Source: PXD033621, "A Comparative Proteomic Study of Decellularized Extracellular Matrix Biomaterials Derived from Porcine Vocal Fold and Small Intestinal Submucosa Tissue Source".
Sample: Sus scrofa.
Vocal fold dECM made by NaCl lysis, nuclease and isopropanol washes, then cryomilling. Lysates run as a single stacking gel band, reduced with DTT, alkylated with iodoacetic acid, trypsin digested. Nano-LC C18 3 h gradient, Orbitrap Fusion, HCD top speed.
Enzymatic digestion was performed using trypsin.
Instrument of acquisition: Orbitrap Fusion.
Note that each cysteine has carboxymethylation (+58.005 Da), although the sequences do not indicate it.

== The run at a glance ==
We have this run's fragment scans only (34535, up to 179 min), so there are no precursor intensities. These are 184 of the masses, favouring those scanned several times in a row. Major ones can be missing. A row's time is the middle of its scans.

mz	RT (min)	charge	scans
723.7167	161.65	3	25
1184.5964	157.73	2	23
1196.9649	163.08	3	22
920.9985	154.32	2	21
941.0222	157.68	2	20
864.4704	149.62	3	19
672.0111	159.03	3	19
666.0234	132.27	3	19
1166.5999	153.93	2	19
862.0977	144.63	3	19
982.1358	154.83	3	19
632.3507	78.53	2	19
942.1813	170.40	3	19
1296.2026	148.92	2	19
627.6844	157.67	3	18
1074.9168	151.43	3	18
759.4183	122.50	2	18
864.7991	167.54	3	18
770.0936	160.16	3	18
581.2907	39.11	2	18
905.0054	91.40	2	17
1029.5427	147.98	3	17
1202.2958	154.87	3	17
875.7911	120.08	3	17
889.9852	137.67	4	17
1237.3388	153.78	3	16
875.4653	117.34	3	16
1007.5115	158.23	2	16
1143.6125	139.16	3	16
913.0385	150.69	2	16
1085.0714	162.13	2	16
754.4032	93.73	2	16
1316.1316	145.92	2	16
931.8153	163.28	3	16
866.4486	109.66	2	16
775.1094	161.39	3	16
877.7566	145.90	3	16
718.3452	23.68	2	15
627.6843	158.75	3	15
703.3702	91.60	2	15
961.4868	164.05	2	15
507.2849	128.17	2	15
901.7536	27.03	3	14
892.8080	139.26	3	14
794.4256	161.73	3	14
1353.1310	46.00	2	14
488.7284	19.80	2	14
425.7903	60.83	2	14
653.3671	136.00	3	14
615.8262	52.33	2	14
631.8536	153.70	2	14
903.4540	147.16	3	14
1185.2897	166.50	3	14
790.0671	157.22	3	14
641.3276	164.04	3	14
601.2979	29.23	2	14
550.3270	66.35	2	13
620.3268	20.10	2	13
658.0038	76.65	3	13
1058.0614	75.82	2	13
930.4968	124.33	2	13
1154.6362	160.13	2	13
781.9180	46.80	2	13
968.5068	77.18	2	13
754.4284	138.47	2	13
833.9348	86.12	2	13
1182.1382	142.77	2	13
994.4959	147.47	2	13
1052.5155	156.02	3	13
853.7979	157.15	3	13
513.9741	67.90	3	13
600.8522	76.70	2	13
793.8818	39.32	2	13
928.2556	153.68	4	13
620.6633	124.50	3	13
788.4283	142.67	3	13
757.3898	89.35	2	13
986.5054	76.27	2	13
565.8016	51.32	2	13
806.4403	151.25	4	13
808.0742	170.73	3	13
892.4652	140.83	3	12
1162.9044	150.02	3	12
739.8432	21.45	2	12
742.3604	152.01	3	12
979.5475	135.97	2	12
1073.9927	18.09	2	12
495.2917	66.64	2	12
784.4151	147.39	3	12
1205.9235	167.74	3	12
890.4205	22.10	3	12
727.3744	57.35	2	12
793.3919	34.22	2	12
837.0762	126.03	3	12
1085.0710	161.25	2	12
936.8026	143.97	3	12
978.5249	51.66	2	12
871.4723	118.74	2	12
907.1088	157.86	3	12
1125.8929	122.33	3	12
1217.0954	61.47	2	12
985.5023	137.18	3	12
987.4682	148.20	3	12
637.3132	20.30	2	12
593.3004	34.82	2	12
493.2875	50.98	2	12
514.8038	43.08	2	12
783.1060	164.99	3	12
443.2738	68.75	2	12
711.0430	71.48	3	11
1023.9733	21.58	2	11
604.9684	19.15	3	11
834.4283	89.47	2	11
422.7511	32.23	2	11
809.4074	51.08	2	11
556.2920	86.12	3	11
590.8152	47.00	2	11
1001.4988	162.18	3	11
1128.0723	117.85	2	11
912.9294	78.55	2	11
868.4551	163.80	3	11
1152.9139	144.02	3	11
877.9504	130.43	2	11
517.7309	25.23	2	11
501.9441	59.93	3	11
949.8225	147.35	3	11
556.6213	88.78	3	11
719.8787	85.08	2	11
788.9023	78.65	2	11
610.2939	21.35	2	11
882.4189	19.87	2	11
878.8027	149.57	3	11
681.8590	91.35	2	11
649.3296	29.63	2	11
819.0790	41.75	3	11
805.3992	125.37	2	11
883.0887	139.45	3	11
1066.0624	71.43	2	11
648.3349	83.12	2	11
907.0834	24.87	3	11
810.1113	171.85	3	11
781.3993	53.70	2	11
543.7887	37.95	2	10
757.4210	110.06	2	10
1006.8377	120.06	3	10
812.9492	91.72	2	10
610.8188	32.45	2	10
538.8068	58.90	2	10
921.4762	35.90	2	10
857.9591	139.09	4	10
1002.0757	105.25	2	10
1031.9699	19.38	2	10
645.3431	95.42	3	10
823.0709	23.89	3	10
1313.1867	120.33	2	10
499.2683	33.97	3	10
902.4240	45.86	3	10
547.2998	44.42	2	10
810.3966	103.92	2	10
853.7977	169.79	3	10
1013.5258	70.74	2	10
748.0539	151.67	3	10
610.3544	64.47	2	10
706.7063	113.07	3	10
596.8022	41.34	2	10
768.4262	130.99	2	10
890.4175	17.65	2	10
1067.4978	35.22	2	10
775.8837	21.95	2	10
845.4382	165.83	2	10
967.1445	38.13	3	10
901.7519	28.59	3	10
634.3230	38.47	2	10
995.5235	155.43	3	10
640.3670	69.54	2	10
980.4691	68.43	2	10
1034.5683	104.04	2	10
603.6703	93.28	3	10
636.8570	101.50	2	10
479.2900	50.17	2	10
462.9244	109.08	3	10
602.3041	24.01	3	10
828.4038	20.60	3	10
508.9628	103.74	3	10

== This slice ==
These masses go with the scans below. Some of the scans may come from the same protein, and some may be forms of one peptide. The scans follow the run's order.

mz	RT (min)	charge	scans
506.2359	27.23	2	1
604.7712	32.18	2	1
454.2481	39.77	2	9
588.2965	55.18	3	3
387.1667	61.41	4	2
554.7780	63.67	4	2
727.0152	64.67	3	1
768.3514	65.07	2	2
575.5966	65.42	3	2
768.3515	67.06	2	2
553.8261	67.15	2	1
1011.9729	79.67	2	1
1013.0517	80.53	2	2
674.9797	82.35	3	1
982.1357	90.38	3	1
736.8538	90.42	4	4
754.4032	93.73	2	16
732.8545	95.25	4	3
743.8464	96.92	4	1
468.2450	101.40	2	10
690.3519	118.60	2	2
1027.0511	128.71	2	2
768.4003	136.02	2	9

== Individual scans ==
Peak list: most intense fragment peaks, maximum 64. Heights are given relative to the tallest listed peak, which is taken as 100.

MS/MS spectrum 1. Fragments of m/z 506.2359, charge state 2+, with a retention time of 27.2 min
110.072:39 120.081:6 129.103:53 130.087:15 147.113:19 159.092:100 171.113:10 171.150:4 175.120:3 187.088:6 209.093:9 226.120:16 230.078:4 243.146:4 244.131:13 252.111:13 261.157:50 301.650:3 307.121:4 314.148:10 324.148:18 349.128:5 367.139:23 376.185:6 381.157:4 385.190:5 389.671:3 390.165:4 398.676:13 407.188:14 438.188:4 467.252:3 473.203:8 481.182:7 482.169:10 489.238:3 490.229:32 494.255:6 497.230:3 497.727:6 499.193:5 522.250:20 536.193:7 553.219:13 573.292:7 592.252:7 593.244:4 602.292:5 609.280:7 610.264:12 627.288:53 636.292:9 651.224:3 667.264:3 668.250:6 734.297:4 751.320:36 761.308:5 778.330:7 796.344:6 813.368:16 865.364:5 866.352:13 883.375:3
Explained peaks:
m/z 147.113: y1
m/z 261.157: y2
m/z 376.185: y3
m/z 490.229: y4
m/z 627.288: y5
m/z 314.148: y5(2+)
m/z 813.368: y6
m/z 407.188: y6(2+)
m/z 385.190: b3
m/z 522.250: b4
m/z 636.292: b5
m/z 751.320: b6
m/z 865.364: b7
m/z 129.103: y1-18
m/z 130.087: y1-17
m/z 243.146: y2-18
m/z 244.131: y2-17
m/z 473.203: y4-17
m/z 609.280: y5-18
m/z 610.264: y5-17
m/z 796.344: y6-17
m/z 398.676: y6-17(2+)
m/z 734.297: b6-17
m/z 171.113: a2
m/z 494.255: a4
m/z 497.230: precursor-18(2+)
m/z 497.727: precursor-17(2+)
m/z 230.078: internal-ND
m/z 252.111: internal-HN
m/z 324.148: internal-WH
m/z 367.139: internal-HND
m/z 438.188: internal-WHN
m/z 481.182: internal-HNDN
m/z 553.219: internal-WHND
m/z 110.072: Imm-H
m/z 159.092: Imm-W
Matches:
1. (fo)-GIWHNDNK (prob. 0.90)

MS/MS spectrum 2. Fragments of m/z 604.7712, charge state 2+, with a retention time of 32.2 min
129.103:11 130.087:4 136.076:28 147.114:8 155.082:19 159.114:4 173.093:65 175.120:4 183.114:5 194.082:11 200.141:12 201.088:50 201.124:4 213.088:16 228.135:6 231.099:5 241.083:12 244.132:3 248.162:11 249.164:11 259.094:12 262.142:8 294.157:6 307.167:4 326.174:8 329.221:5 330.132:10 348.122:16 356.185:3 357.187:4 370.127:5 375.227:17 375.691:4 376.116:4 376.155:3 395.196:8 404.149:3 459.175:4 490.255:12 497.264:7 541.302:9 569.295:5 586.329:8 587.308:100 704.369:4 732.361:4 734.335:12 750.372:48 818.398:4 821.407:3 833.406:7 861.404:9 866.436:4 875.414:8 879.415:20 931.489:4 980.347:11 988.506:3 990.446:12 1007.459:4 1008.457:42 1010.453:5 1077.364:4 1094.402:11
Explained peaks:
m/z 147.114: y1
m/z 262.142: y2
m/z 375.227: y3
m/z 490.255: y4
m/z 587.308: y5
m/z 294.157: y5(2+)
m/z 750.372: y6
m/z 375.691: y6(2+)
m/z 879.415: y7
m/z 1008.457: y8
m/z 201.088: b2
m/z 330.132: b3
m/z 459.175: b4
m/z 129.103: y1-18
m/z 130.087: y1-17
m/z 244.132: y2-18
m/z 569.295: y5-18
m/z 732.361: y6-18
m/z 861.404: y7-18
m/z 990.446: y8-18
m/z 173.093: a2
m/z 213.088: internal-PD
m/z 231.099: internal-EE-28
m/z 241.083: internal-EE-18
m/z 259.094: internal-EE
m/z 326.174: internal-PDL
m/z 376.155: internal-YPD
m/z 136.076: Imm-Y
Matches:
1. AEEEYPDLS(fo)K (prob. 0.90)

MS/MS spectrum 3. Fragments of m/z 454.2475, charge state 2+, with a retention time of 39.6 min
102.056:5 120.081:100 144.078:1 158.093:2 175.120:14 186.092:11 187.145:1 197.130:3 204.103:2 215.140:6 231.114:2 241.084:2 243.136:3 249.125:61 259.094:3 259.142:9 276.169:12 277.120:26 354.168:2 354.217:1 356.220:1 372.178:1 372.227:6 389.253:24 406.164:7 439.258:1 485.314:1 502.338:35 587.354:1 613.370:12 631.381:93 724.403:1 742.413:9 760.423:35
Explained peaks:
m/z 175.120: y1
m/z 276.169: y2
m/z 389.253: y3
m/z 502.338: y4
m/z 631.381: y5
m/z 760.423: y6
m/z 277.120: b2
m/z 406.164: b3
m/z 158.093: y1-17
m/z 259.142: y2-17
m/z 372.227: y3-17
m/z 485.314: y4-17
m/z 613.370: y5-18
m/z 742.413: y6-18
m/z 249.125: a2
m/z 187.145: internal-LT-28
m/z 197.130: internal-LT-18
m/z 215.140: internal-LT
m/z 241.084: internal-EE-18
m/z 243.136: internal-EI
m/z 259.094: internal-EE
m/z 354.168: internal-EEI-18
m/z 356.220: internal-EIL
m/z 372.178: internal-EEI
m/z 102.056: Imm-E
m/z 120.081: Imm-F
Matches:
1. FEEILTR (prob. 0.99)

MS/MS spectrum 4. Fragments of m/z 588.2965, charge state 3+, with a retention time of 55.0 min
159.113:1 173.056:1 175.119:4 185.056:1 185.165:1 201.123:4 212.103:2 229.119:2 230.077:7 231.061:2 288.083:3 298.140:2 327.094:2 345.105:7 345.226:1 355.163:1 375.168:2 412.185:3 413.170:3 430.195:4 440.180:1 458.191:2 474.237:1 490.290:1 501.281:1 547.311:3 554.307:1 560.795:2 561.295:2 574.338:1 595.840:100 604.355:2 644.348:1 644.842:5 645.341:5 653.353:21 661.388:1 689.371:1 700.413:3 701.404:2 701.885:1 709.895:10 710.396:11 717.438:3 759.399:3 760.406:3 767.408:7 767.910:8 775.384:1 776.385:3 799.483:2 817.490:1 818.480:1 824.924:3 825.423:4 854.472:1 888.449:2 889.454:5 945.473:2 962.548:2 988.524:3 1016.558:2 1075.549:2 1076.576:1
Explained peaks:
m/z 175.119: y1
m/z 604.355: y5
m/z 717.438: y6
m/z 490.290: y8(2+)
m/z 547.311: y9(2+)
m/z 595.840: y10(2+)
m/z 653.353: y11(2+)
m/z 709.895: y12(2+)
m/z 767.408: y13(2+)
m/z 824.924: y14(2+)
m/z 230.077: b3
m/z 345.105: b4
m/z 458.191: b5
m/z 700.413: y6-17
m/z 799.483: y7-17
m/z 962.548: y8-17
m/z 644.348: y11-18(2+)
m/z 644.842: y11-17(2+)
m/z 327.094: b4-18
m/z 440.180: b5-18
m/z 430.195: a5
m/z 173.056: internal-GD
m/z 201.123: internal-LS
m/z 212.103: internal-PN
m/z 229.119: internal-DL
m/z 231.061: internal-DD
m/z 288.083: internal-GDD
m/z 375.168: internal-PNY
m/z 474.237: internal-PNYV
m/z 645.341: y11-17(2+)+i
m/z 710.396: y12(2+)+i
m/z 767.910: y13(2+)+i
m/z 825.423: y14(2+)+i
Matches:
1. GGDDLDPNYVLSSRVR (prob. 0.99)

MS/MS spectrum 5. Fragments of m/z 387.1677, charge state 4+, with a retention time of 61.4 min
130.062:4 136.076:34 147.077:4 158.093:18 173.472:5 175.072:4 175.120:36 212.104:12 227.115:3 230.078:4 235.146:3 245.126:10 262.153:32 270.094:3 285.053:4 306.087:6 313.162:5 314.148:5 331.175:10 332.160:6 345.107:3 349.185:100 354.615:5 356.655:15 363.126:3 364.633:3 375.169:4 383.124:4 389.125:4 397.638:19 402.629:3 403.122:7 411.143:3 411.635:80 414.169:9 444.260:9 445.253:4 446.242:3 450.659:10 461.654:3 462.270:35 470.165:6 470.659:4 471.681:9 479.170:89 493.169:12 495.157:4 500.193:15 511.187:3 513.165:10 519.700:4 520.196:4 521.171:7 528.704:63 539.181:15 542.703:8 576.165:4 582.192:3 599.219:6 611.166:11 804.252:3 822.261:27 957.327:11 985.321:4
Explained peaks:
m/z 175.120: y1
m/z 262.153: y2
m/z 349.185: y3
m/z 462.270: y4
m/z 230.078: b3
m/z 611.166: b6
m/z 822.261: b8
m/z 985.321: b9
m/z 158.093: y1-17
m/z 245.126: y2-17
m/z 331.175: y3-18
m/z 332.160: y3-17
m/z 444.260: y4-18
m/z 804.252: b8-18
m/z 957.327: a9
m/z 375.169: internal-PNY
m/z 136.076: Imm-Y
Matches:
1. GGDDLDPNYVLSSR with a calcium ion in place of two protons (+37.947 Da) (unlocalised) (prob. 0.90)

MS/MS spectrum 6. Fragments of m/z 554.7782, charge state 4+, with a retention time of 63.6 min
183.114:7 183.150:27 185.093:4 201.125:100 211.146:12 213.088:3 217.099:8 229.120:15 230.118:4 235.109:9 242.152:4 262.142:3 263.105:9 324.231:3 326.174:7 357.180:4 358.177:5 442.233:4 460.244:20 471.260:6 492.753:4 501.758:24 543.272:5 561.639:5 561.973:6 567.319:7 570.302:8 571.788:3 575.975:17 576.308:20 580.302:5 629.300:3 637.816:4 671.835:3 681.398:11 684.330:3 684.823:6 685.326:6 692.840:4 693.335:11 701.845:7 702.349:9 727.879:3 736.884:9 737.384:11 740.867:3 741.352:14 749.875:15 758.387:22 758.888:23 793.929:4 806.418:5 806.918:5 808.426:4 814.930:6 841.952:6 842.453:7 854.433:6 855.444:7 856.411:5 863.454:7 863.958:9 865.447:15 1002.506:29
Explained peaks:
m/z 262.142: y2
m/z 460.244: y4
m/z 808.426: y7
m/z 865.447: y8
m/z 1002.506: y9
m/z 501.758: y9(2+)
m/z 580.302: y10(2+)
m/z 637.816: y11(2+)
m/z 701.845: y12(2+)
m/z 758.387: y13(2+)
m/z 814.930: y14(2+)
m/z 863.454: y15(2+)
m/z 575.975: y15(3+)
m/z 229.120: b2
m/z 442.233: y4-18
m/z 492.753: y9-18(2+)
m/z 571.788: y10-17(2+)
m/z 629.300: y11-17(2+)
m/z 692.840: y12-18(2+)
m/z 693.335: y12-17(2+)
m/z 749.875: y13-17(2+)
m/z 806.418: y14-17(2+)
m/z 358.177: b3-18
m/z 201.125: a2
m/z 183.150: internal-PI-28
m/z 185.093: internal-DP-28
m/z 211.146: internal-PI
m/z 213.088: internal-DP
m/z 235.109: internal-FD-28
m/z 242.152: internal-IQ
m/z 263.105: internal-FD
m/z 324.231: internal-PII
m/z 326.174: internal-DPI
m/z 357.180: internal-IQD
m/z 567.319: internal-PIIQD
m/z 576.308: y15(3+)+i
m/z 702.349: y12(2+)+i
m/z 758.888: y13(2+)+i
m/z 806.918: y14-17(2+)+i
m/z 863.958: y15(2+)+i
Matches:
1. DLFDPIIQDR(cit)HGGYKPTDK (prob. 0.90)

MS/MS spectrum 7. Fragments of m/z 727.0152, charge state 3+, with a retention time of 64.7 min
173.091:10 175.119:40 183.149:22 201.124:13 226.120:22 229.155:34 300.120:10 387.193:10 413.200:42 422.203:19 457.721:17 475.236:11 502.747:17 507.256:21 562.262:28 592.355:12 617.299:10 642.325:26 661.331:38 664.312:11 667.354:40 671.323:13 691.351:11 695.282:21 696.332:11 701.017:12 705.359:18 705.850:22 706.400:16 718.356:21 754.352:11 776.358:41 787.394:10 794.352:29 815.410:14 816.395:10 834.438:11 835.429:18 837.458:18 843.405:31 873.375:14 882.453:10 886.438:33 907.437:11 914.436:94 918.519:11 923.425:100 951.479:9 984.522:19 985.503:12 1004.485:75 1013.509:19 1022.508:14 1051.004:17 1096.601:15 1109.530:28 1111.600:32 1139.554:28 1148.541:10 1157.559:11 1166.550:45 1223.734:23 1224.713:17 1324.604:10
Explained peaks:
m/z 175.119: y1
m/z 562.262: y5
m/z 661.331: y6
m/z 776.358: y7
m/z 923.425: y8
m/z 1022.508: y9
m/z 1109.530: y10
m/z 1166.550: y11
m/z 671.323: b7
m/z 843.405: b9
m/z 422.203: b9(2+)
m/z 914.436: b10
m/z 457.721: b10(2+)
m/z 1013.509: b11
m/z 507.256: b11(2+)
m/z 1157.559: b13
m/z 1004.485: y9-18
m/z 502.747: y9-18(2+)
m/z 1148.541: y11-18
m/z 754.352: b8-18
m/z 413.200: b9-18(2+)
m/z 1139.554: b13-18
m/z 815.410: a9
m/z 886.438: a10
m/z 173.091: internal-TA
Matches:
1. (fo)-RGTGGVDTAAVGSVFDVSNADR (prob. 0.40)
2. RGT(fo)GGVDTAAVGSVFDVSNADR (prob. 0.20)
The site of the modification is ambiguous.

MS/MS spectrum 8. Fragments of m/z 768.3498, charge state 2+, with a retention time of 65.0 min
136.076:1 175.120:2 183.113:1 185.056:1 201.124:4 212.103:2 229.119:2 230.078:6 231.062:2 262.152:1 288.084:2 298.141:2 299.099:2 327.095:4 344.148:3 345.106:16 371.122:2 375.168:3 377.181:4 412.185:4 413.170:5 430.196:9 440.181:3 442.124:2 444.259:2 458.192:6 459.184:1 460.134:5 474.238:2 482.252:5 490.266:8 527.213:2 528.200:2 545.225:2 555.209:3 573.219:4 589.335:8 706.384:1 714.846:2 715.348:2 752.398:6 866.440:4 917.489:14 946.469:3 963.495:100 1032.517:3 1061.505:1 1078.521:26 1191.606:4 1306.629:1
Compared with scan 5, this peptide measures about 9.96 Da lighter. Shared peaks include that scan's b3, y1 and y2.
Explained peaks:
m/z 175.120: y1
m/z 262.152: y2
m/z 377.181: y3
m/z 490.266: y4
m/z 589.335: y5
m/z 752.398: y6
m/z 866.440: y7
m/z 963.495: y8
m/z 482.252: y8(2+)
m/z 1078.521: y9
m/z 1191.606: y10
m/z 1306.629: y11
m/z 230.078: b3
m/z 345.106: b4
m/z 458.192: b5
m/z 573.219: b6
m/z 946.469: y8-17
m/z 1061.505: y9-17
m/z 327.095: b4-18
m/z 440.181: b5-18
m/z 555.209: b6-18
m/z 430.196: a5
m/z 545.225: a6
m/z 201.124: internal-DL-28
m/z 212.103: internal-PN
m/z 229.119: internal-DL
m/z 231.062: internal-DD
m/z 288.084: internal-GDD
m/z 344.148: internal-DDL
m/z 375.168: internal-PNY
m/z 474.238: internal-PNYV
m/z 136.076: Imm-Y
Matches:
1. GGDDLDPNYVLS(fo)SR (prob. 0.85)
2. GGDDLDPNYVLSS(fo)R (prob. 0.05)
The site of the modification is ambiguous.

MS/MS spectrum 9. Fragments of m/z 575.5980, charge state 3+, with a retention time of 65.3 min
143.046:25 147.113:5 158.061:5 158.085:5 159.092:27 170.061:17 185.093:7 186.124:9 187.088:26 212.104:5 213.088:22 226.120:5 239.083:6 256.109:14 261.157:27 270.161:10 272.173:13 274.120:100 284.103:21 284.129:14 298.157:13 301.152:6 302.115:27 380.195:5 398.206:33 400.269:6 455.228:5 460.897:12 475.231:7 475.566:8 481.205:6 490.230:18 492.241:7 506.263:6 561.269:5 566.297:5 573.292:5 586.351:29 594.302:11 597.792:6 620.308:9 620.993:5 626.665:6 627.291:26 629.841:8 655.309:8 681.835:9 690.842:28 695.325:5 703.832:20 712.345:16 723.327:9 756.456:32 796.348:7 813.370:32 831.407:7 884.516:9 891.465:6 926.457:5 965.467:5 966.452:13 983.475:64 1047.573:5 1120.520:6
Relative to scan 1, the neutral mass is about 713.31 Da heavier. Shared peaks include that scan's y1, y2, y4, y5 and y6.
Explained peaks:
m/z 147.113: y1
m/z 261.157: y2
m/z 490.230: y4
m/z 627.291: y5
m/z 813.370: y6
m/z 926.457: y7
m/z 983.475: y8
m/z 492.241: y8(2+)
m/z 712.345: y12(2+)
m/z 475.231: y12(3+)
m/z 302.115: b2
m/z 796.348: y6-17
m/z 965.467: y8-18
m/z 966.452: y8-17
m/z 597.792: y10-17(2+)
m/z 655.309: y11-17(2+)
m/z 703.832: y12-17(2+)
m/z 284.103: b2-18
m/z 274.120: a2
m/z 185.093: internal-PD-28
m/z 213.088: internal-PD
m/z 159.092: Imm-W
m/z 475.566: y12(3+)+i
Matches:
1. DWPDAR(cit)GIWHNDNK (prob. 0.90)

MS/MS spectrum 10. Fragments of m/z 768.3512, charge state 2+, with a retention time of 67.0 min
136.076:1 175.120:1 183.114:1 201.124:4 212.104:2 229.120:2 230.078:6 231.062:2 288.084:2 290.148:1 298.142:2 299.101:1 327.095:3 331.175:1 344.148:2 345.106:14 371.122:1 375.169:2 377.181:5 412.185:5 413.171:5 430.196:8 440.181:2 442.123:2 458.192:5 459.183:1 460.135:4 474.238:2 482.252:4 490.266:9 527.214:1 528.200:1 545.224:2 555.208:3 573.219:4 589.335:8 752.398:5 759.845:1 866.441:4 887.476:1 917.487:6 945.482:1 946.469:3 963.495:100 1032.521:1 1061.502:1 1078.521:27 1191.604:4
The same precursor as scan 8, but 2 min later. A modification may sit on another residue here, which would move the fragments between the two sites. The peaks in common include scan 8's y4, y5, y6, y7, y8, y8(2+), y9 and y10.
Explained peaks:
m/z 175.120: y1
m/z 290.148: y2
m/z 377.181: y3
m/z 490.266: y4
m/z 589.335: y5
m/z 752.398: y6
m/z 866.441: y7
m/z 963.495: y8
m/z 482.252: y8(2+)
m/z 1078.521: y9
m/z 1191.604: y10
m/z 230.078: b3
m/z 345.106: b4
m/z 458.192: b5
m/z 573.219: b6
m/z 945.482: y8-18
m/z 946.469: y8-17
m/z 1061.502: y9-17
m/z 327.095: b4-18
m/z 440.181: b5-18
m/z 555.208: b6-18
m/z 430.196: a5
m/z 545.224: a6
m/z 759.845: precursor-17(2+)
m/z 183.114: internal-LS-18
m/z 201.124: internal-LS
m/z 212.104: internal-PN
m/z 229.120: internal-DL
m/z 231.062: internal-DD
m/z 288.084: internal-GDD
m/z 344.148: internal-DDL
m/z 375.169: internal-PNY
m/z 474.238: internal-PNYV
m/z 136.076: Imm-Y
Matches:
1. GGDDLDPNYVLSS(fo)R (prob. 0.85)
2. GGDDLDPNYVLS(fo)SR (prob. 0.05)
The site of the modification is ambiguous.

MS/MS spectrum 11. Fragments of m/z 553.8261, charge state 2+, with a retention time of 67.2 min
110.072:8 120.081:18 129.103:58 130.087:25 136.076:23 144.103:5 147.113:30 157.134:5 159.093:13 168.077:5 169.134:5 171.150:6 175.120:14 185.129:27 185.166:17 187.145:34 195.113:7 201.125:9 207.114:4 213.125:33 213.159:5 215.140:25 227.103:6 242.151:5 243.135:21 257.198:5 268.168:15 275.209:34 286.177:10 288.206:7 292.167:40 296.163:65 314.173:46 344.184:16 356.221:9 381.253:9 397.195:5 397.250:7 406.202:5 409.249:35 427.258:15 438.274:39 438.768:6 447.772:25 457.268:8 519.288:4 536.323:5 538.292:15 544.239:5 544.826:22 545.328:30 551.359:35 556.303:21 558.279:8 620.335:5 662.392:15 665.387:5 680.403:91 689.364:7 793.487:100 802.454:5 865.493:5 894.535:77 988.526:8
Explained peaks:
m/z 147.113: y1
m/z 275.209: y2
m/z 438.274: y3
m/z 551.359: y4
m/z 680.403: y5
m/z 793.487: y6
m/z 397.250: y6(2+)
m/z 894.535: y7
m/z 447.772: y7(2+)
m/z 213.125: b2
m/z 314.173: b3
m/z 427.258: b4
m/z 556.303: b5
m/z 129.103: y1-18
m/z 130.087: y1-17
m/z 257.198: y2-18
m/z 662.392: y5-18
m/z 438.768: y7-18(2+)
m/z 195.113: b2-18
m/z 296.163: b3-18
m/z 409.249: b4-18
m/z 538.292: b5-18
m/z 185.129: a2
m/z 286.177: a3
m/z 544.826: precursor-18(2+)
m/z 187.145: internal-LT-28
m/z 215.140: internal-LT
m/z 243.135: internal-LE
m/z 292.167: internal-YK
m/z 344.184: internal-TLE
m/z 356.221: internal-LEI
m/z 406.202: internal-EIY
m/z 457.268: internal-LTLE
m/z 519.288: internal-LEIY
m/z 136.076: Imm-Y
Matches:
1. (fo)-ALTLEIYKK (prob. 0.90)

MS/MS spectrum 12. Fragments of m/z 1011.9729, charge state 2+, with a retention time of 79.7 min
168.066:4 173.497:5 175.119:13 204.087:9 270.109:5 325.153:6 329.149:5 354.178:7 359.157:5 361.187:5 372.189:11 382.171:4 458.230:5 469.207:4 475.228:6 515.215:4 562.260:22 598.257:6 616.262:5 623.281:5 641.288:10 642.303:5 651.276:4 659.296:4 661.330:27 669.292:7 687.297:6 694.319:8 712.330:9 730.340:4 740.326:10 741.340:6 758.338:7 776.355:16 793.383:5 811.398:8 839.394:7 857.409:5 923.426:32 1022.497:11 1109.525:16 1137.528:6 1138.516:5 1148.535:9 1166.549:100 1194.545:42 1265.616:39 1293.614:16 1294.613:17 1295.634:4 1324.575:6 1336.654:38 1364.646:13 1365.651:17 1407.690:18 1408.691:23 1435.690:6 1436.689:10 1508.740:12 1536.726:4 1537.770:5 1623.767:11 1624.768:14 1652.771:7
Explained peaks:
m/z 175.119: y1
m/z 361.187: y3
m/z 475.228: y4
m/z 562.260: y5
m/z 661.330: y6
m/z 776.355: y7
m/z 923.426: y8
m/z 1022.497: y9
m/z 1109.525: y10
m/z 1166.549: y11
m/z 1265.616: y12
m/z 1336.654: y13
m/z 1407.690: y14
m/z 1508.740: y15
m/z 1623.767: y16
m/z 515.215: b6
m/z 616.262: b7
m/z 687.297: b8
m/z 758.338: b9
m/z 857.409: b10
m/z 1148.535: y11-18
m/z 382.171: b5-18
m/z 669.292: b8-18
m/z 740.326: b9-18
m/z 839.394: b10-18
m/z 730.340: a9
m/z 329.149: internal-GGVD
m/z 359.157: internal-DTAA
m/z 372.189: internal-VSNA
m/z 1408.691: y14+i
m/z 1624.768: y16+i
Matches:
1. GT(fo)GGVDTAAVGSVFDVSNADR (prob. 0.25)
2. GTGGVDT(fo)AAVGSVFDVSNADR (prob. 0.15)
3. (fo)-GTGGVDTAAVGSVFDVSNADR (prob. 0.10)
The site of the modification is ambiguous.

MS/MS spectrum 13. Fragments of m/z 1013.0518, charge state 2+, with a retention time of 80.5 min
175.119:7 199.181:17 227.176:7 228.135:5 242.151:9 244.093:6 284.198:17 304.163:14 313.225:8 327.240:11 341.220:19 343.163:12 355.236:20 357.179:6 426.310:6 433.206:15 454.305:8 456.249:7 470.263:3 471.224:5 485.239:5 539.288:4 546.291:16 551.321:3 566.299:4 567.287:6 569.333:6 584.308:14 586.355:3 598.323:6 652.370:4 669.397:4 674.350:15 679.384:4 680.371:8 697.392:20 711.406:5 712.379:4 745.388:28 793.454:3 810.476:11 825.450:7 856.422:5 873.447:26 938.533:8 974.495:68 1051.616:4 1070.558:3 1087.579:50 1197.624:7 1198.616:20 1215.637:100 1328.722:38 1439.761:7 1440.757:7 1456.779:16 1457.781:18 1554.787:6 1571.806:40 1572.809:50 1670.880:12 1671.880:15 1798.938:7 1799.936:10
Explained peaks:
m/z 175.119: y1
m/z 304.163: y2
m/z 433.206: y3
m/z 546.291: y4
m/z 674.350: y5
m/z 745.388: y6
m/z 873.447: y7
m/z 974.495: y8
m/z 1087.579: y9
m/z 1215.637: y10
m/z 1328.722: y11
m/z 1456.779: y12
m/z 1571.806: y13
m/z 1670.880: y14
m/z 1798.938: y16
m/z 227.176: b2
m/z 284.198: b3
m/z 355.236: b4
m/z 454.305: b5
m/z 569.333: b6
m/z 697.392: b7
m/z 810.476: b8
m/z 938.533: b9
m/z 1051.616: b10
m/z 856.422: y7-17
m/z 1070.558: y9-17
m/z 1197.624: y10-18
m/z 1198.616: y10-17
m/z 1439.761: y12-17
m/z 1554.787: y13-17
m/z 551.321: b6-18
m/z 679.384: b7-18
m/z 680.371: b7-17
m/z 793.454: b8-17
m/z 199.181: a2
m/z 327.240: a4
m/z 426.310: a5
m/z 669.397: a7
m/z 228.135: internal-GAV
m/z 242.151: internal-QI
m/z 244.093: internal-DQ
m/z 341.220: internal-IGAV
m/z 343.163: internal-VDQ
m/z 357.179: internal-DQI
m/z 456.249: internal-VDQI
m/z 485.239: internal-DQIQ
m/z 1440.757: y12-17+i
m/z 1457.781: y12+i
m/z 1572.809: y13+i
m/z 1671.880: y14+i
m/z 1799.936: y16+i
Matches:
1. IIGAVDQIQLTQAQLEER (prob. 0.99)

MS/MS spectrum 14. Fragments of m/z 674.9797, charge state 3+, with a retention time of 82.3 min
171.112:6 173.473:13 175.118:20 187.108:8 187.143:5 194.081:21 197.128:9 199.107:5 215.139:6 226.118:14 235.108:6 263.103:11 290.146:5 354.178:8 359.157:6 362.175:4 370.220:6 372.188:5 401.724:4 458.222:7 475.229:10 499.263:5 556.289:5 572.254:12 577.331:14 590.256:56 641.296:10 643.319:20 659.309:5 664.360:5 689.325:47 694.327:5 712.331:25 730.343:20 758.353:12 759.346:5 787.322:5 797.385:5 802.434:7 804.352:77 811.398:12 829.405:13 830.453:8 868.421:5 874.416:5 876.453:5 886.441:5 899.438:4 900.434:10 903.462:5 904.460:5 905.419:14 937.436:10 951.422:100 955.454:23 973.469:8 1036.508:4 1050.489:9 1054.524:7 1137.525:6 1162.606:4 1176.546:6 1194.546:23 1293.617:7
Explained peaks:
m/z 175.118: y1
m/z 290.146: y2
m/z 475.229: y4
m/z 590.256: y5
m/z 689.325: y6
m/z 804.352: y7
m/z 951.422: y8
m/z 1050.489: y9
m/z 1137.525: y10
m/z 1194.546: y11
m/z 1293.617: y12
m/z 372.188: b5
m/z 659.309: b8
m/z 730.343: b9
m/z 829.405: b10
m/z 886.441: b11
m/z 973.469: b12
m/z 572.254: y5-18
m/z 787.322: y7-17
m/z 1176.546: y11-18
m/z 354.178: b5-18
m/z 641.296: b8-18
m/z 712.331: b9-18
m/z 811.398: b10-18
m/z 868.421: b11-18
m/z 955.454: b12-18
m/z 1054.524: b13-18
m/z 171.112: internal-AV
m/z 187.108: internal-SV
m/z 235.108: internal-FD-28
m/z 263.103: internal-FD
m/z 359.157: internal-DTAA
m/z 362.175: internal-VFD
Matches:
1. GTGGVDTAAVGSVFDVS(fo)NADR (prob. 0.90)

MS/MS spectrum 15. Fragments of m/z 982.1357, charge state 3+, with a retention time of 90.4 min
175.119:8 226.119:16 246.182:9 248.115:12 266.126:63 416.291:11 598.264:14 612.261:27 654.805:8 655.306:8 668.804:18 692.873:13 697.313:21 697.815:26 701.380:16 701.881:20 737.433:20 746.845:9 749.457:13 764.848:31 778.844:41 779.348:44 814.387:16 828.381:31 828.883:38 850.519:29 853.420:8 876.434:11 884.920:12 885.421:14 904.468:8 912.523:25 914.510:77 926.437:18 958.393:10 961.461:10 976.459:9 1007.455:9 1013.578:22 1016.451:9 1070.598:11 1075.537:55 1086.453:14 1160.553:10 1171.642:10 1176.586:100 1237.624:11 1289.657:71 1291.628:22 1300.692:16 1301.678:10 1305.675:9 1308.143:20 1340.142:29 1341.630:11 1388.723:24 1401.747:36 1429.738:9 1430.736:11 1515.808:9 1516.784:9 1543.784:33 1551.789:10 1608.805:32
Explained peaks:
m/z 175.119: y1
m/z 914.510: y9
m/z 1075.537: y10
m/z 1176.586: y11
m/z 1289.657: y12
m/z 1388.723: y13
m/z 1551.789: y14
m/z 1608.805: y15
m/z 1291.628: y22(2+)
m/z 1340.142: y23(2+)
m/z 266.126: b3
m/z 1086.453: b9
m/z 612.261: b10(2+)
m/z 668.804: b11(2+)
m/z 697.313: b12(2+)
m/z 778.844: b13(2+)
m/z 828.381: b14(2+)
m/z 884.920: b15(2+)
m/z 1308.143: y23-64(2+)
m/z 248.115: b3-18
m/z 926.437: b16-18(2+)
m/z 1007.455: b17-17(2+)
m/z 976.459: precursor-17(3+)
m/z 697.815: b12(2+)+i
m/z 779.348: b13(2+)+i
m/z 828.883: b14(2+)+i
m/z 885.421: b15(2+)+i
Matches:
1. AGHPFM(ox)WNEHLGYVLTCPSNLGTGLR (prob. 0.90)

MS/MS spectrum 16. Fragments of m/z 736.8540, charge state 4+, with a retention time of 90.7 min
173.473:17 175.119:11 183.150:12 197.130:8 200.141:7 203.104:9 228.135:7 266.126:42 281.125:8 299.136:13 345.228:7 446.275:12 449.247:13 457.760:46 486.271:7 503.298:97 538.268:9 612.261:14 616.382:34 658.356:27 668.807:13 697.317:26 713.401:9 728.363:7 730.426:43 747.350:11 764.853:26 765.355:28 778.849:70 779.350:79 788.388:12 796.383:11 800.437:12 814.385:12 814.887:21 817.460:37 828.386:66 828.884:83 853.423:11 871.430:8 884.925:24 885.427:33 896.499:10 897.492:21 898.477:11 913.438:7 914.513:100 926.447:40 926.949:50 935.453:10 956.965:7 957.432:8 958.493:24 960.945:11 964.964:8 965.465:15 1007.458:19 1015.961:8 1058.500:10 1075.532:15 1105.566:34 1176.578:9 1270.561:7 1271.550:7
The same neutral mass as scan 15, in a different charge state and at about the same time. Shared peaks include that scan's b12(2+), b13(2+), b14(2+), b15(2+), y1, y9, y10 and y11.
Explained peaks:
m/z 175.119: y1
m/z 345.228: y3
m/z 446.275: y4
m/z 503.298: y5
m/z 616.382: y6
m/z 730.426: y7
m/z 817.460: y8
m/z 914.513: y9
m/z 457.760: y9(2+)
m/z 1075.532: y10
m/z 538.268: y10(2+)
m/z 1176.578: y11
m/z 266.126: b3
m/z 612.261: b10(2+)
m/z 668.807: b11(2+)
m/z 697.317: b12(2+)
m/z 778.849: b13(2+)
m/z 828.386: b14(2+)
m/z 884.925: b15(2+)
m/z 935.453: b16(2+)
m/z 1015.961: b17(2+)
m/z 486.271: y5-17
m/z 713.401: y7-17
m/z 800.437: y8-17
m/z 896.499: y9-18
m/z 897.492: y9-17
m/z 449.247: y9-17(2+)
m/z 1058.500: y10-17
m/z 926.447: b16-18(2+)
m/z 200.141: internal-NL-28
m/z 228.135: internal-NL
m/z 281.125: internal-PSN-18
m/z 299.136: internal-PSN
m/z 779.350: b13(2+)+i
m/z 828.884: b14(2+)+i
m/z 885.427: b15(2+)+i
m/z 926.949: b16-18(2+)+i
Matches:
1. AGHPFM(ox)WNEHLGYVLTCPSNLGTGLR (prob. 0.98)

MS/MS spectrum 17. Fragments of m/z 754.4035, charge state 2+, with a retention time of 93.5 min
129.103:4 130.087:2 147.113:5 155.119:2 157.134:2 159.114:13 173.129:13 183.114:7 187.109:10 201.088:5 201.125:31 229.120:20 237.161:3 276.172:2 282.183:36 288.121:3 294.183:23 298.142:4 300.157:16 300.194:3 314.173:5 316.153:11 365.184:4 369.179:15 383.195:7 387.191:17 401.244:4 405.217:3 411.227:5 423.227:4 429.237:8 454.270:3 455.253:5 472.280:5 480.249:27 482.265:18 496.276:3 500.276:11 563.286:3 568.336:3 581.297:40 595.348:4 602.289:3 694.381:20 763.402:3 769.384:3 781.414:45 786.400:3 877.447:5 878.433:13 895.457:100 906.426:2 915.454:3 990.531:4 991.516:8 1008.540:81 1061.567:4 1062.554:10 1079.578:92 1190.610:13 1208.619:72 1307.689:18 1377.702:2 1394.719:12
Explained peaks:
m/z 147.113: y1
m/z 294.183: y2
m/z 423.227: y3
m/z 480.249: y4
m/z 581.297: y5
m/z 694.381: y6
m/z 781.414: y7
m/z 895.457: y8
m/z 1008.540: y9
m/z 1079.578: y10
m/z 1208.619: y11
m/z 1307.689: y12
m/z 1394.719: y13
m/z 201.125: b2
m/z 300.194: b3
m/z 429.237: b4
m/z 500.276: b5
m/z 129.103: y1-18
m/z 130.087: y1-17
m/z 276.172: y2-18
m/z 405.217: y3-18
m/z 563.286: y5-18
m/z 763.402: y7-18
m/z 877.447: y8-18
m/z 878.433: y8-17
m/z 990.531: y9-18
m/z 991.516: y9-17
m/z 1061.567: y10-18
m/z 1062.554: y10-17
m/z 1190.610: y11-18
m/z 1377.702: y13-17
m/z 183.114: b2-18
m/z 282.183: b3-18
m/z 411.227: b4-18
m/z 482.265: b5-18
m/z 595.348: b6-18
m/z 173.129: a2
m/z 401.244: a4
m/z 472.280: a5
m/z 159.114: internal-SV-28
m/z 187.109: internal-SV
m/z 201.088: internal-EA
m/z 229.120: internal-VE
m/z 288.121: internal-TGE
m/z 298.142: internal-SVE-18
m/z 300.157: internal-VEA
m/z 314.173: internal-EAL
m/z 316.153: internal-SVE
m/z 387.191: internal-SVEA
Matches:
1. LSVEALNSLTGEFK (prob. 0.99)

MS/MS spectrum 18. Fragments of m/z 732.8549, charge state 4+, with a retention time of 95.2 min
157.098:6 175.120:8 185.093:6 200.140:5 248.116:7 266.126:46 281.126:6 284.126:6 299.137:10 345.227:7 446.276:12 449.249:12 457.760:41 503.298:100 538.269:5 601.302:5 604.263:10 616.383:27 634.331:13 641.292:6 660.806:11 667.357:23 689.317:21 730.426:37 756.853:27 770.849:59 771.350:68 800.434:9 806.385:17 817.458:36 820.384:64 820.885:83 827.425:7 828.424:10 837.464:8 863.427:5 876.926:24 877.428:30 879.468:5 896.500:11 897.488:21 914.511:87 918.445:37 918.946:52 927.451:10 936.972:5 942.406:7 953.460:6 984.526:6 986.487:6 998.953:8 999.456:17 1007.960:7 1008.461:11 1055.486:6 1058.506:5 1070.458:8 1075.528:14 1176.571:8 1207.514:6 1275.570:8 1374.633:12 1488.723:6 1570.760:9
Relative to scan 15, this peptide measures about 15.99 Da lighter. Shared peaks include that scan's b3, y1, y9, y10 and y11. Shifted by that mass, divided by the ion's charge: scan 15's b9 to 1070.458, b10(2+) to 604.263, b11(2+) to 660.806, b12(2+) to 689.317, b13(2+) to 770.849.
Explained peaks:
m/z 175.120: y1
m/z 345.227: y3
m/z 446.276: y4
m/z 503.298: y5
m/z 616.383: y6
m/z 730.426: y7
m/z 817.458: y8
m/z 914.511: y9
m/z 457.760: y9(2+)
m/z 1075.528: y10
m/z 538.269: y10(2+)
m/z 1176.571: y11
m/z 266.126: b3
m/z 641.292: b6
m/z 1070.458: b9
m/z 1207.514: b10
m/z 604.263: b10(2+)
m/z 660.806: b11(2+)
m/z 689.317: b12(2+)
m/z 770.849: b13(2+)
m/z 820.384: b14(2+)
m/z 876.926: b15(2+)
m/z 927.451: b16(2+)
m/z 1007.960: b17(2+)
m/z 800.434: y8-17
m/z 896.500: y9-18
m/z 897.488: y9-17
m/z 449.249: y9-17(2+)
m/z 1058.506: y10-17
m/z 248.116: b3-18
m/z 918.445: b16-18(2+)
m/z 918.946: b16-17(2+)
m/z 998.953: b17-18(2+)
m/z 157.098: internal-PS-28
m/z 185.093: internal-PS
m/z 281.126: internal-PSN-18
m/z 299.137: internal-PSN
m/z 771.350: b13(2+)+i
m/z 820.885: b14(2+)+i
m/z 877.428: b15(2+)+i
m/z 999.456: b17-18(2+)+i
m/z 1008.461: b17(2+)+i
Matches:
1. AGHPFMWNEHLGYVLTCPSNLGTGLR (prob. 0.99)

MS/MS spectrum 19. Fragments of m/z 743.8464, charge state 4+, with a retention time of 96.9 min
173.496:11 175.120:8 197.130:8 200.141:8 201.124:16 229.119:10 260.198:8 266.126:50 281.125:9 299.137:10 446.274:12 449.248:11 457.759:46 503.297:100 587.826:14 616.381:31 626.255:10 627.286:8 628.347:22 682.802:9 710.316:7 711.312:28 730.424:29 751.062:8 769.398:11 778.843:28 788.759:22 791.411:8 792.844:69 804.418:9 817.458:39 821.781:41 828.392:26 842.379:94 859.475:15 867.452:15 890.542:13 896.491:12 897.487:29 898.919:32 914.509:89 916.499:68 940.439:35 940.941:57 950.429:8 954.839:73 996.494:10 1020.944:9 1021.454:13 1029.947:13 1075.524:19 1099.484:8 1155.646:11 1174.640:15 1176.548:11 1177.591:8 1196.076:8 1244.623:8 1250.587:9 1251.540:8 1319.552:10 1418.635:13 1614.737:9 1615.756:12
Explained peaks: -
Matches: unassigned

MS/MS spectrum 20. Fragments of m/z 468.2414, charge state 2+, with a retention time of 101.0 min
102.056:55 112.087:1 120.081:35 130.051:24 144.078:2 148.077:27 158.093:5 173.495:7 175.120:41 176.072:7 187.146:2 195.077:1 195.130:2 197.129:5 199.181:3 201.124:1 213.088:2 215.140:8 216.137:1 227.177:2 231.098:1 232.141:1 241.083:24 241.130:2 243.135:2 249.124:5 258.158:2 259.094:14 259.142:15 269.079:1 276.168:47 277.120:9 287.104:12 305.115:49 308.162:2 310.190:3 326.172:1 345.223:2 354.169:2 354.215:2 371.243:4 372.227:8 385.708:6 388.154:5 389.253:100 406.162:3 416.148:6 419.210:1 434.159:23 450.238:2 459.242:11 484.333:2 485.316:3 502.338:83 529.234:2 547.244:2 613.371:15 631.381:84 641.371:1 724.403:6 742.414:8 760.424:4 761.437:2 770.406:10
Relative to scan 3, this peptide measures about 27.99 Da heavier. Shared peaks include that scan's y1, y2, y3, y4, y5 and y6. Shifted by that mass: that scan's b2 to 305.115, b3 to 434.159.
Explained peaks:
m/z 175.120: y1
m/z 276.168: y2
m/z 389.253: y3
m/z 502.338: y4
m/z 631.381: y5
m/z 760.424: y6
m/z 176.072: b1
m/z 305.115: b2
m/z 434.159: b3
m/z 547.244: b4
m/z 158.093: y1-17
m/z 258.158: y2-18
m/z 259.142: y2-17
m/z 371.243: y3-18
m/z 372.227: y3-17
m/z 484.333: y4-18
m/z 485.316: y4-17
m/z 613.371: y5-18
m/z 742.414: y6-18
m/z 287.104: b2-18
m/z 416.148: b3-18
m/z 529.234: b4-18
m/z 148.077: a1
m/z 277.120: a2
m/z 406.162: a3
m/z 459.242: precursor-18(2+)
m/z 187.146: internal-LT-28
m/z 197.129: internal-LT-18
m/z 199.181: internal-IL-28
m/z 215.140: internal-LT
m/z 227.177: internal-IL
m/z 231.098: internal-EE-28
m/z 241.083: internal-EE-18
m/z 243.135: internal-EI
m/z 259.094: internal-EE
m/z 102.056: Imm-E
m/z 112.087: Imm-R-17
m/z 120.081: Imm-F
Matches:
1. (fo)-FEEILTR (prob. 0.90)

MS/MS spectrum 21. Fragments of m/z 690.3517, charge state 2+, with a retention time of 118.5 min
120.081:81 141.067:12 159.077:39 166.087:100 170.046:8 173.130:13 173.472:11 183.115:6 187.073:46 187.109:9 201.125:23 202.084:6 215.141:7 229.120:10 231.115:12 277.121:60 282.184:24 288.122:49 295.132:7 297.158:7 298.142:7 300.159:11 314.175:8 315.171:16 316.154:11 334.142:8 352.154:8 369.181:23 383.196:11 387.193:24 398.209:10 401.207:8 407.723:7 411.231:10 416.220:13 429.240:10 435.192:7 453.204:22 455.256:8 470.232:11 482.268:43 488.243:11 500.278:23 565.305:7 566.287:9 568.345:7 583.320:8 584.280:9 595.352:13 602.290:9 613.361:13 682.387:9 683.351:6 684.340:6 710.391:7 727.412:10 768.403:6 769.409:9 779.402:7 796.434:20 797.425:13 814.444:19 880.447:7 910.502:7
Compared with scan 17, the neutral mass is about 128.10 Da lighter. Shared peaks include that scan's b2, b4 and b5. Moved by the same mass: that scan's y3 to 295.132 (y2 here), y4 to 352.154 (y3 here), y5 to 453.204 (y4 here), y6 to 566.287 (y5 here), y9 to 880.447 (y8 here).
Explained peaks:
m/z 166.087: y1
m/z 295.132: y2
m/z 352.154: y3
m/z 453.204: y4
m/z 566.287: y5
m/z 880.447: y8
m/z 201.125: b2
m/z 429.240: b4
m/z 500.278: b5
m/z 613.361: b6
m/z 727.412: b7
m/z 814.444: b8
m/z 277.121: y2-18
m/z 334.142: y3-18
m/z 435.192: y4-18
m/z 183.115: b2-18
m/z 282.184: b3-18
m/z 411.231: b4-18
m/z 482.268: b5-18
m/z 595.352: b6-18
m/z 710.391: b7-17
m/z 796.434: b8-18
m/z 797.425: b8-17
m/z 910.502: b9-17
m/z 173.130: a2
m/z 141.067: internal-TG-18
m/z 159.077: internal-TG
m/z 187.073: internal-GE
m/z 187.109: internal-SV
m/z 202.084: internal-NS
m/z 215.141: internal-LT
m/z 229.120: internal-VE
m/z 288.122: internal-TGE
m/z 297.158: internal-LNS-18
m/z 298.142: internal-SVE-18
m/z 300.159: internal-VEA
m/z 314.175: internal-EAL
m/z 315.171: internal-LNS
m/z 316.154: internal-SVE
m/z 387.193: internal-SVEA
m/z 401.207: internal-LTGE
m/z 416.220: internal-NSLT
m/z 120.081: Imm-F
Matches:
1. LSVEALNSLTGEF (prob. 0.90)

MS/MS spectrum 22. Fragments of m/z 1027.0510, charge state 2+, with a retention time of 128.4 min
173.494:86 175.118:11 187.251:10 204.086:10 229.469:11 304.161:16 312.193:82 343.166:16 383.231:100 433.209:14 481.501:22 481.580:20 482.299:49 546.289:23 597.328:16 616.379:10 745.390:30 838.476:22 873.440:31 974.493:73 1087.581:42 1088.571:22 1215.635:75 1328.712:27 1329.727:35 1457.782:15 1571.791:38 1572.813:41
Against scan 13, the neutral mass is about 28.00 Da heavier. Shared peaks include scan 13's y4, y6, y7, y8, y9, y10, y11 and y13. Moved by the same mass: scan 13's b3 to 312.193, b4 to 383.231, b5 to 482.299, b6 to 597.328, b8 to 838.476.
Explained peaks:
m/z 175.118: y1
m/z 304.161: y2
m/z 433.209: y3
m/z 546.289: y4
m/z 745.390: y6
m/z 873.440: y7
m/z 974.493: y8
m/z 1087.581: y9
m/z 1215.635: y10
m/z 1328.712: y11
m/z 1571.791: y13
m/z 312.193: b3
m/z 383.231: b4
m/z 482.299: b5
m/z 597.328: b6
m/z 838.476: b8
m/z 1329.727: y11+i
Matches:
1. (fo)-IIGAVDQIQLTQAQLEER (prob. 0.90)

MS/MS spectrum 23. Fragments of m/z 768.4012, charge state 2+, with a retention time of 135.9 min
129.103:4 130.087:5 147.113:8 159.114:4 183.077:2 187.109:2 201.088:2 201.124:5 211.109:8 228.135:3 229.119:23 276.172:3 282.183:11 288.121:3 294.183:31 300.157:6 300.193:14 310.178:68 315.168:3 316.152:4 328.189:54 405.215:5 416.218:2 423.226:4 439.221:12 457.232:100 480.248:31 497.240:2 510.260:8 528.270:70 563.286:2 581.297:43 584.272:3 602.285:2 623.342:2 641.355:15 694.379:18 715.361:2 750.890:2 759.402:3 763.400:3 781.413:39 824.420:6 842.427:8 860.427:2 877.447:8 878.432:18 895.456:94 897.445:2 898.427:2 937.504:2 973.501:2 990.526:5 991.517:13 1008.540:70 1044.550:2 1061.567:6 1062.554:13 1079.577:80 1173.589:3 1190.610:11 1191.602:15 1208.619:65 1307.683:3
Compared with scan 17, this peptide measures about 28.00 Da heavier. Shared peaks include that scan's y5, y6, y7, y8, y9, y10, y11 and y12. Shifted by that mass: that scan's b2 to 229.119, b3 to 328.189, b4 to 457.232, b5 to 528.270.
Explained peaks:
m/z 147.113: y1
m/z 294.183: y2
m/z 423.226: y3
m/z 480.248: y4
m/z 581.297: y5
m/z 694.379: y6
m/z 781.413: y7
m/z 895.456: y8
m/z 1008.540: y9
m/z 1079.577: y10
m/z 1208.619: y11
m/z 1307.683: y12
m/z 229.119: b2
m/z 328.189: b3
m/z 457.232: b4
m/z 528.270: b5
m/z 641.355: b6
m/z 842.427: b8
m/z 129.103: y1-18
m/z 130.087: y1-17
m/z 276.172: y2-18
m/z 405.215: y3-18
m/z 563.286: y5-18
m/z 763.400: y7-18
m/z 877.447: y8-18
m/z 878.432: y8-17
m/z 990.526: y9-18
m/z 991.517: y9-17
m/z 1061.567: y10-18
m/z 1062.554: y10-17
m/z 1190.610: y11-18
m/z 1191.602: y11-17
m/z 211.109: b2-18
m/z 310.178: b3-18
m/z 439.221: b4-18
m/z 510.260: b5-18
m/z 623.342: b6-18
m/z 824.420: b8-18
m/z 937.504: b9-18
m/z 201.124: a2
m/z 300.193: a3
m/z 759.402: precursor-18(2+)
m/z 159.114: internal-SV-28
m/z 183.077: internal-EA-18
m/z 187.109: internal-SV
m/z 201.088: internal-EA
m/z 228.135: internal-LN
m/z 288.121: internal-TGE
m/z 300.157: internal-VEA
m/z 315.168: internal-LNS
m/z 316.152: internal-SVE
m/z 416.218: internal-NSLT
Matches:
1. (fo)-LSVEALNSLTGEFK (prob. 0.75)
2. LS(fo)VEALNSLTGEFK (prob. 0.15)
The site of the modification is ambiguous.

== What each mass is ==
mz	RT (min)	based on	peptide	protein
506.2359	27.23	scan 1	(fo)-GIWHNDNK	CKM (or a close relative)
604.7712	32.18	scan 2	AEEEYPDLS(fo)K	CKM
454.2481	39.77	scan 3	FEEILTR	CKM
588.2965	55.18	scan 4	GGDDLDPNYVLSSRVR	CKM (or a close relative)
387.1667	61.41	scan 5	GGDDLDPNYVLSSR with a calcium ion in place of two protons (+37.947 Da); the site is not settled	CKM (or a close relative)
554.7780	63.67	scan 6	DLFDPIIQDR(cit)HGGYKPTDK	CKM
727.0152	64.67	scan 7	(fo)-RGTGGVDTAAVGSVFDVSNADR (only a guess)	CKM, if the peptide is right
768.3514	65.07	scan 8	GGDDLDPNYVLS(fo)SR (site uncertain)	CKM (or a close relative)
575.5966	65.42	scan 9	DWPDAR(cit)GIWHNDNK	CKM (or a close relative)
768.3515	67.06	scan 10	GGDDLDPNYVLSS(fo)R (site uncertain)	CKM (or a close relative)
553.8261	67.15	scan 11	(fo)-ALTLEIYKK	CKM
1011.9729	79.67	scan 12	GT(fo)GGVDTAAVGSVFDVSNADR (only a guess)	CKM, if the peptide is right
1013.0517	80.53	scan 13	IIGAVDQIQLTQAQLEER	Caveolae associated protein 1 (A0A8D1CV09)
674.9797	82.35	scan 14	GTGGVDTAAVGSVFDVS(fo)NADR	CKM
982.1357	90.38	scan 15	AGHPFM(ox)WNEHLGYVLTCPSNLGTGLR	CKM
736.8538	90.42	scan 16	AGHPFM(ox)WNEHLGYVLTCPSNLGTGLR	CKM
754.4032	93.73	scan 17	LSVEALNSLTGEFK	CKM
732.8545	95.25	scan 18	AGHPFMWNEHLGYVLTCPSNLGTGLR	CKM
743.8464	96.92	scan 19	unassigned	-
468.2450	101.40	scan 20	(fo)-FEEILTR	CKM
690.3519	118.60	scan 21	LSVEALNSLTGEF	CKM
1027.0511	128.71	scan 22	(fo)-IIGAVDQIQLTQAQLEER	Caveolae associated protein 1 (A0A8D1CV09)
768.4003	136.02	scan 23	(fo)-LSVEALNSLTGEFK (site uncertain)	CKM

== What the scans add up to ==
- Scans 1, 2, 3, 4, 5, 6, 8, 9, 10, 11, 14, 15, 16, 17, 18, 20, 21 and 23: 12 peptides of Creatine kinase M-type (CKM, Q5XLD3). These scans cover residues 16-25, 33-41, 87-105, 117-132, 157-170, 210-223, 267-292, 308-314 and 321-341 of its 381 residues. 4 of the peptides could also come from a close relative. Scans 7 and 12 may belong here too.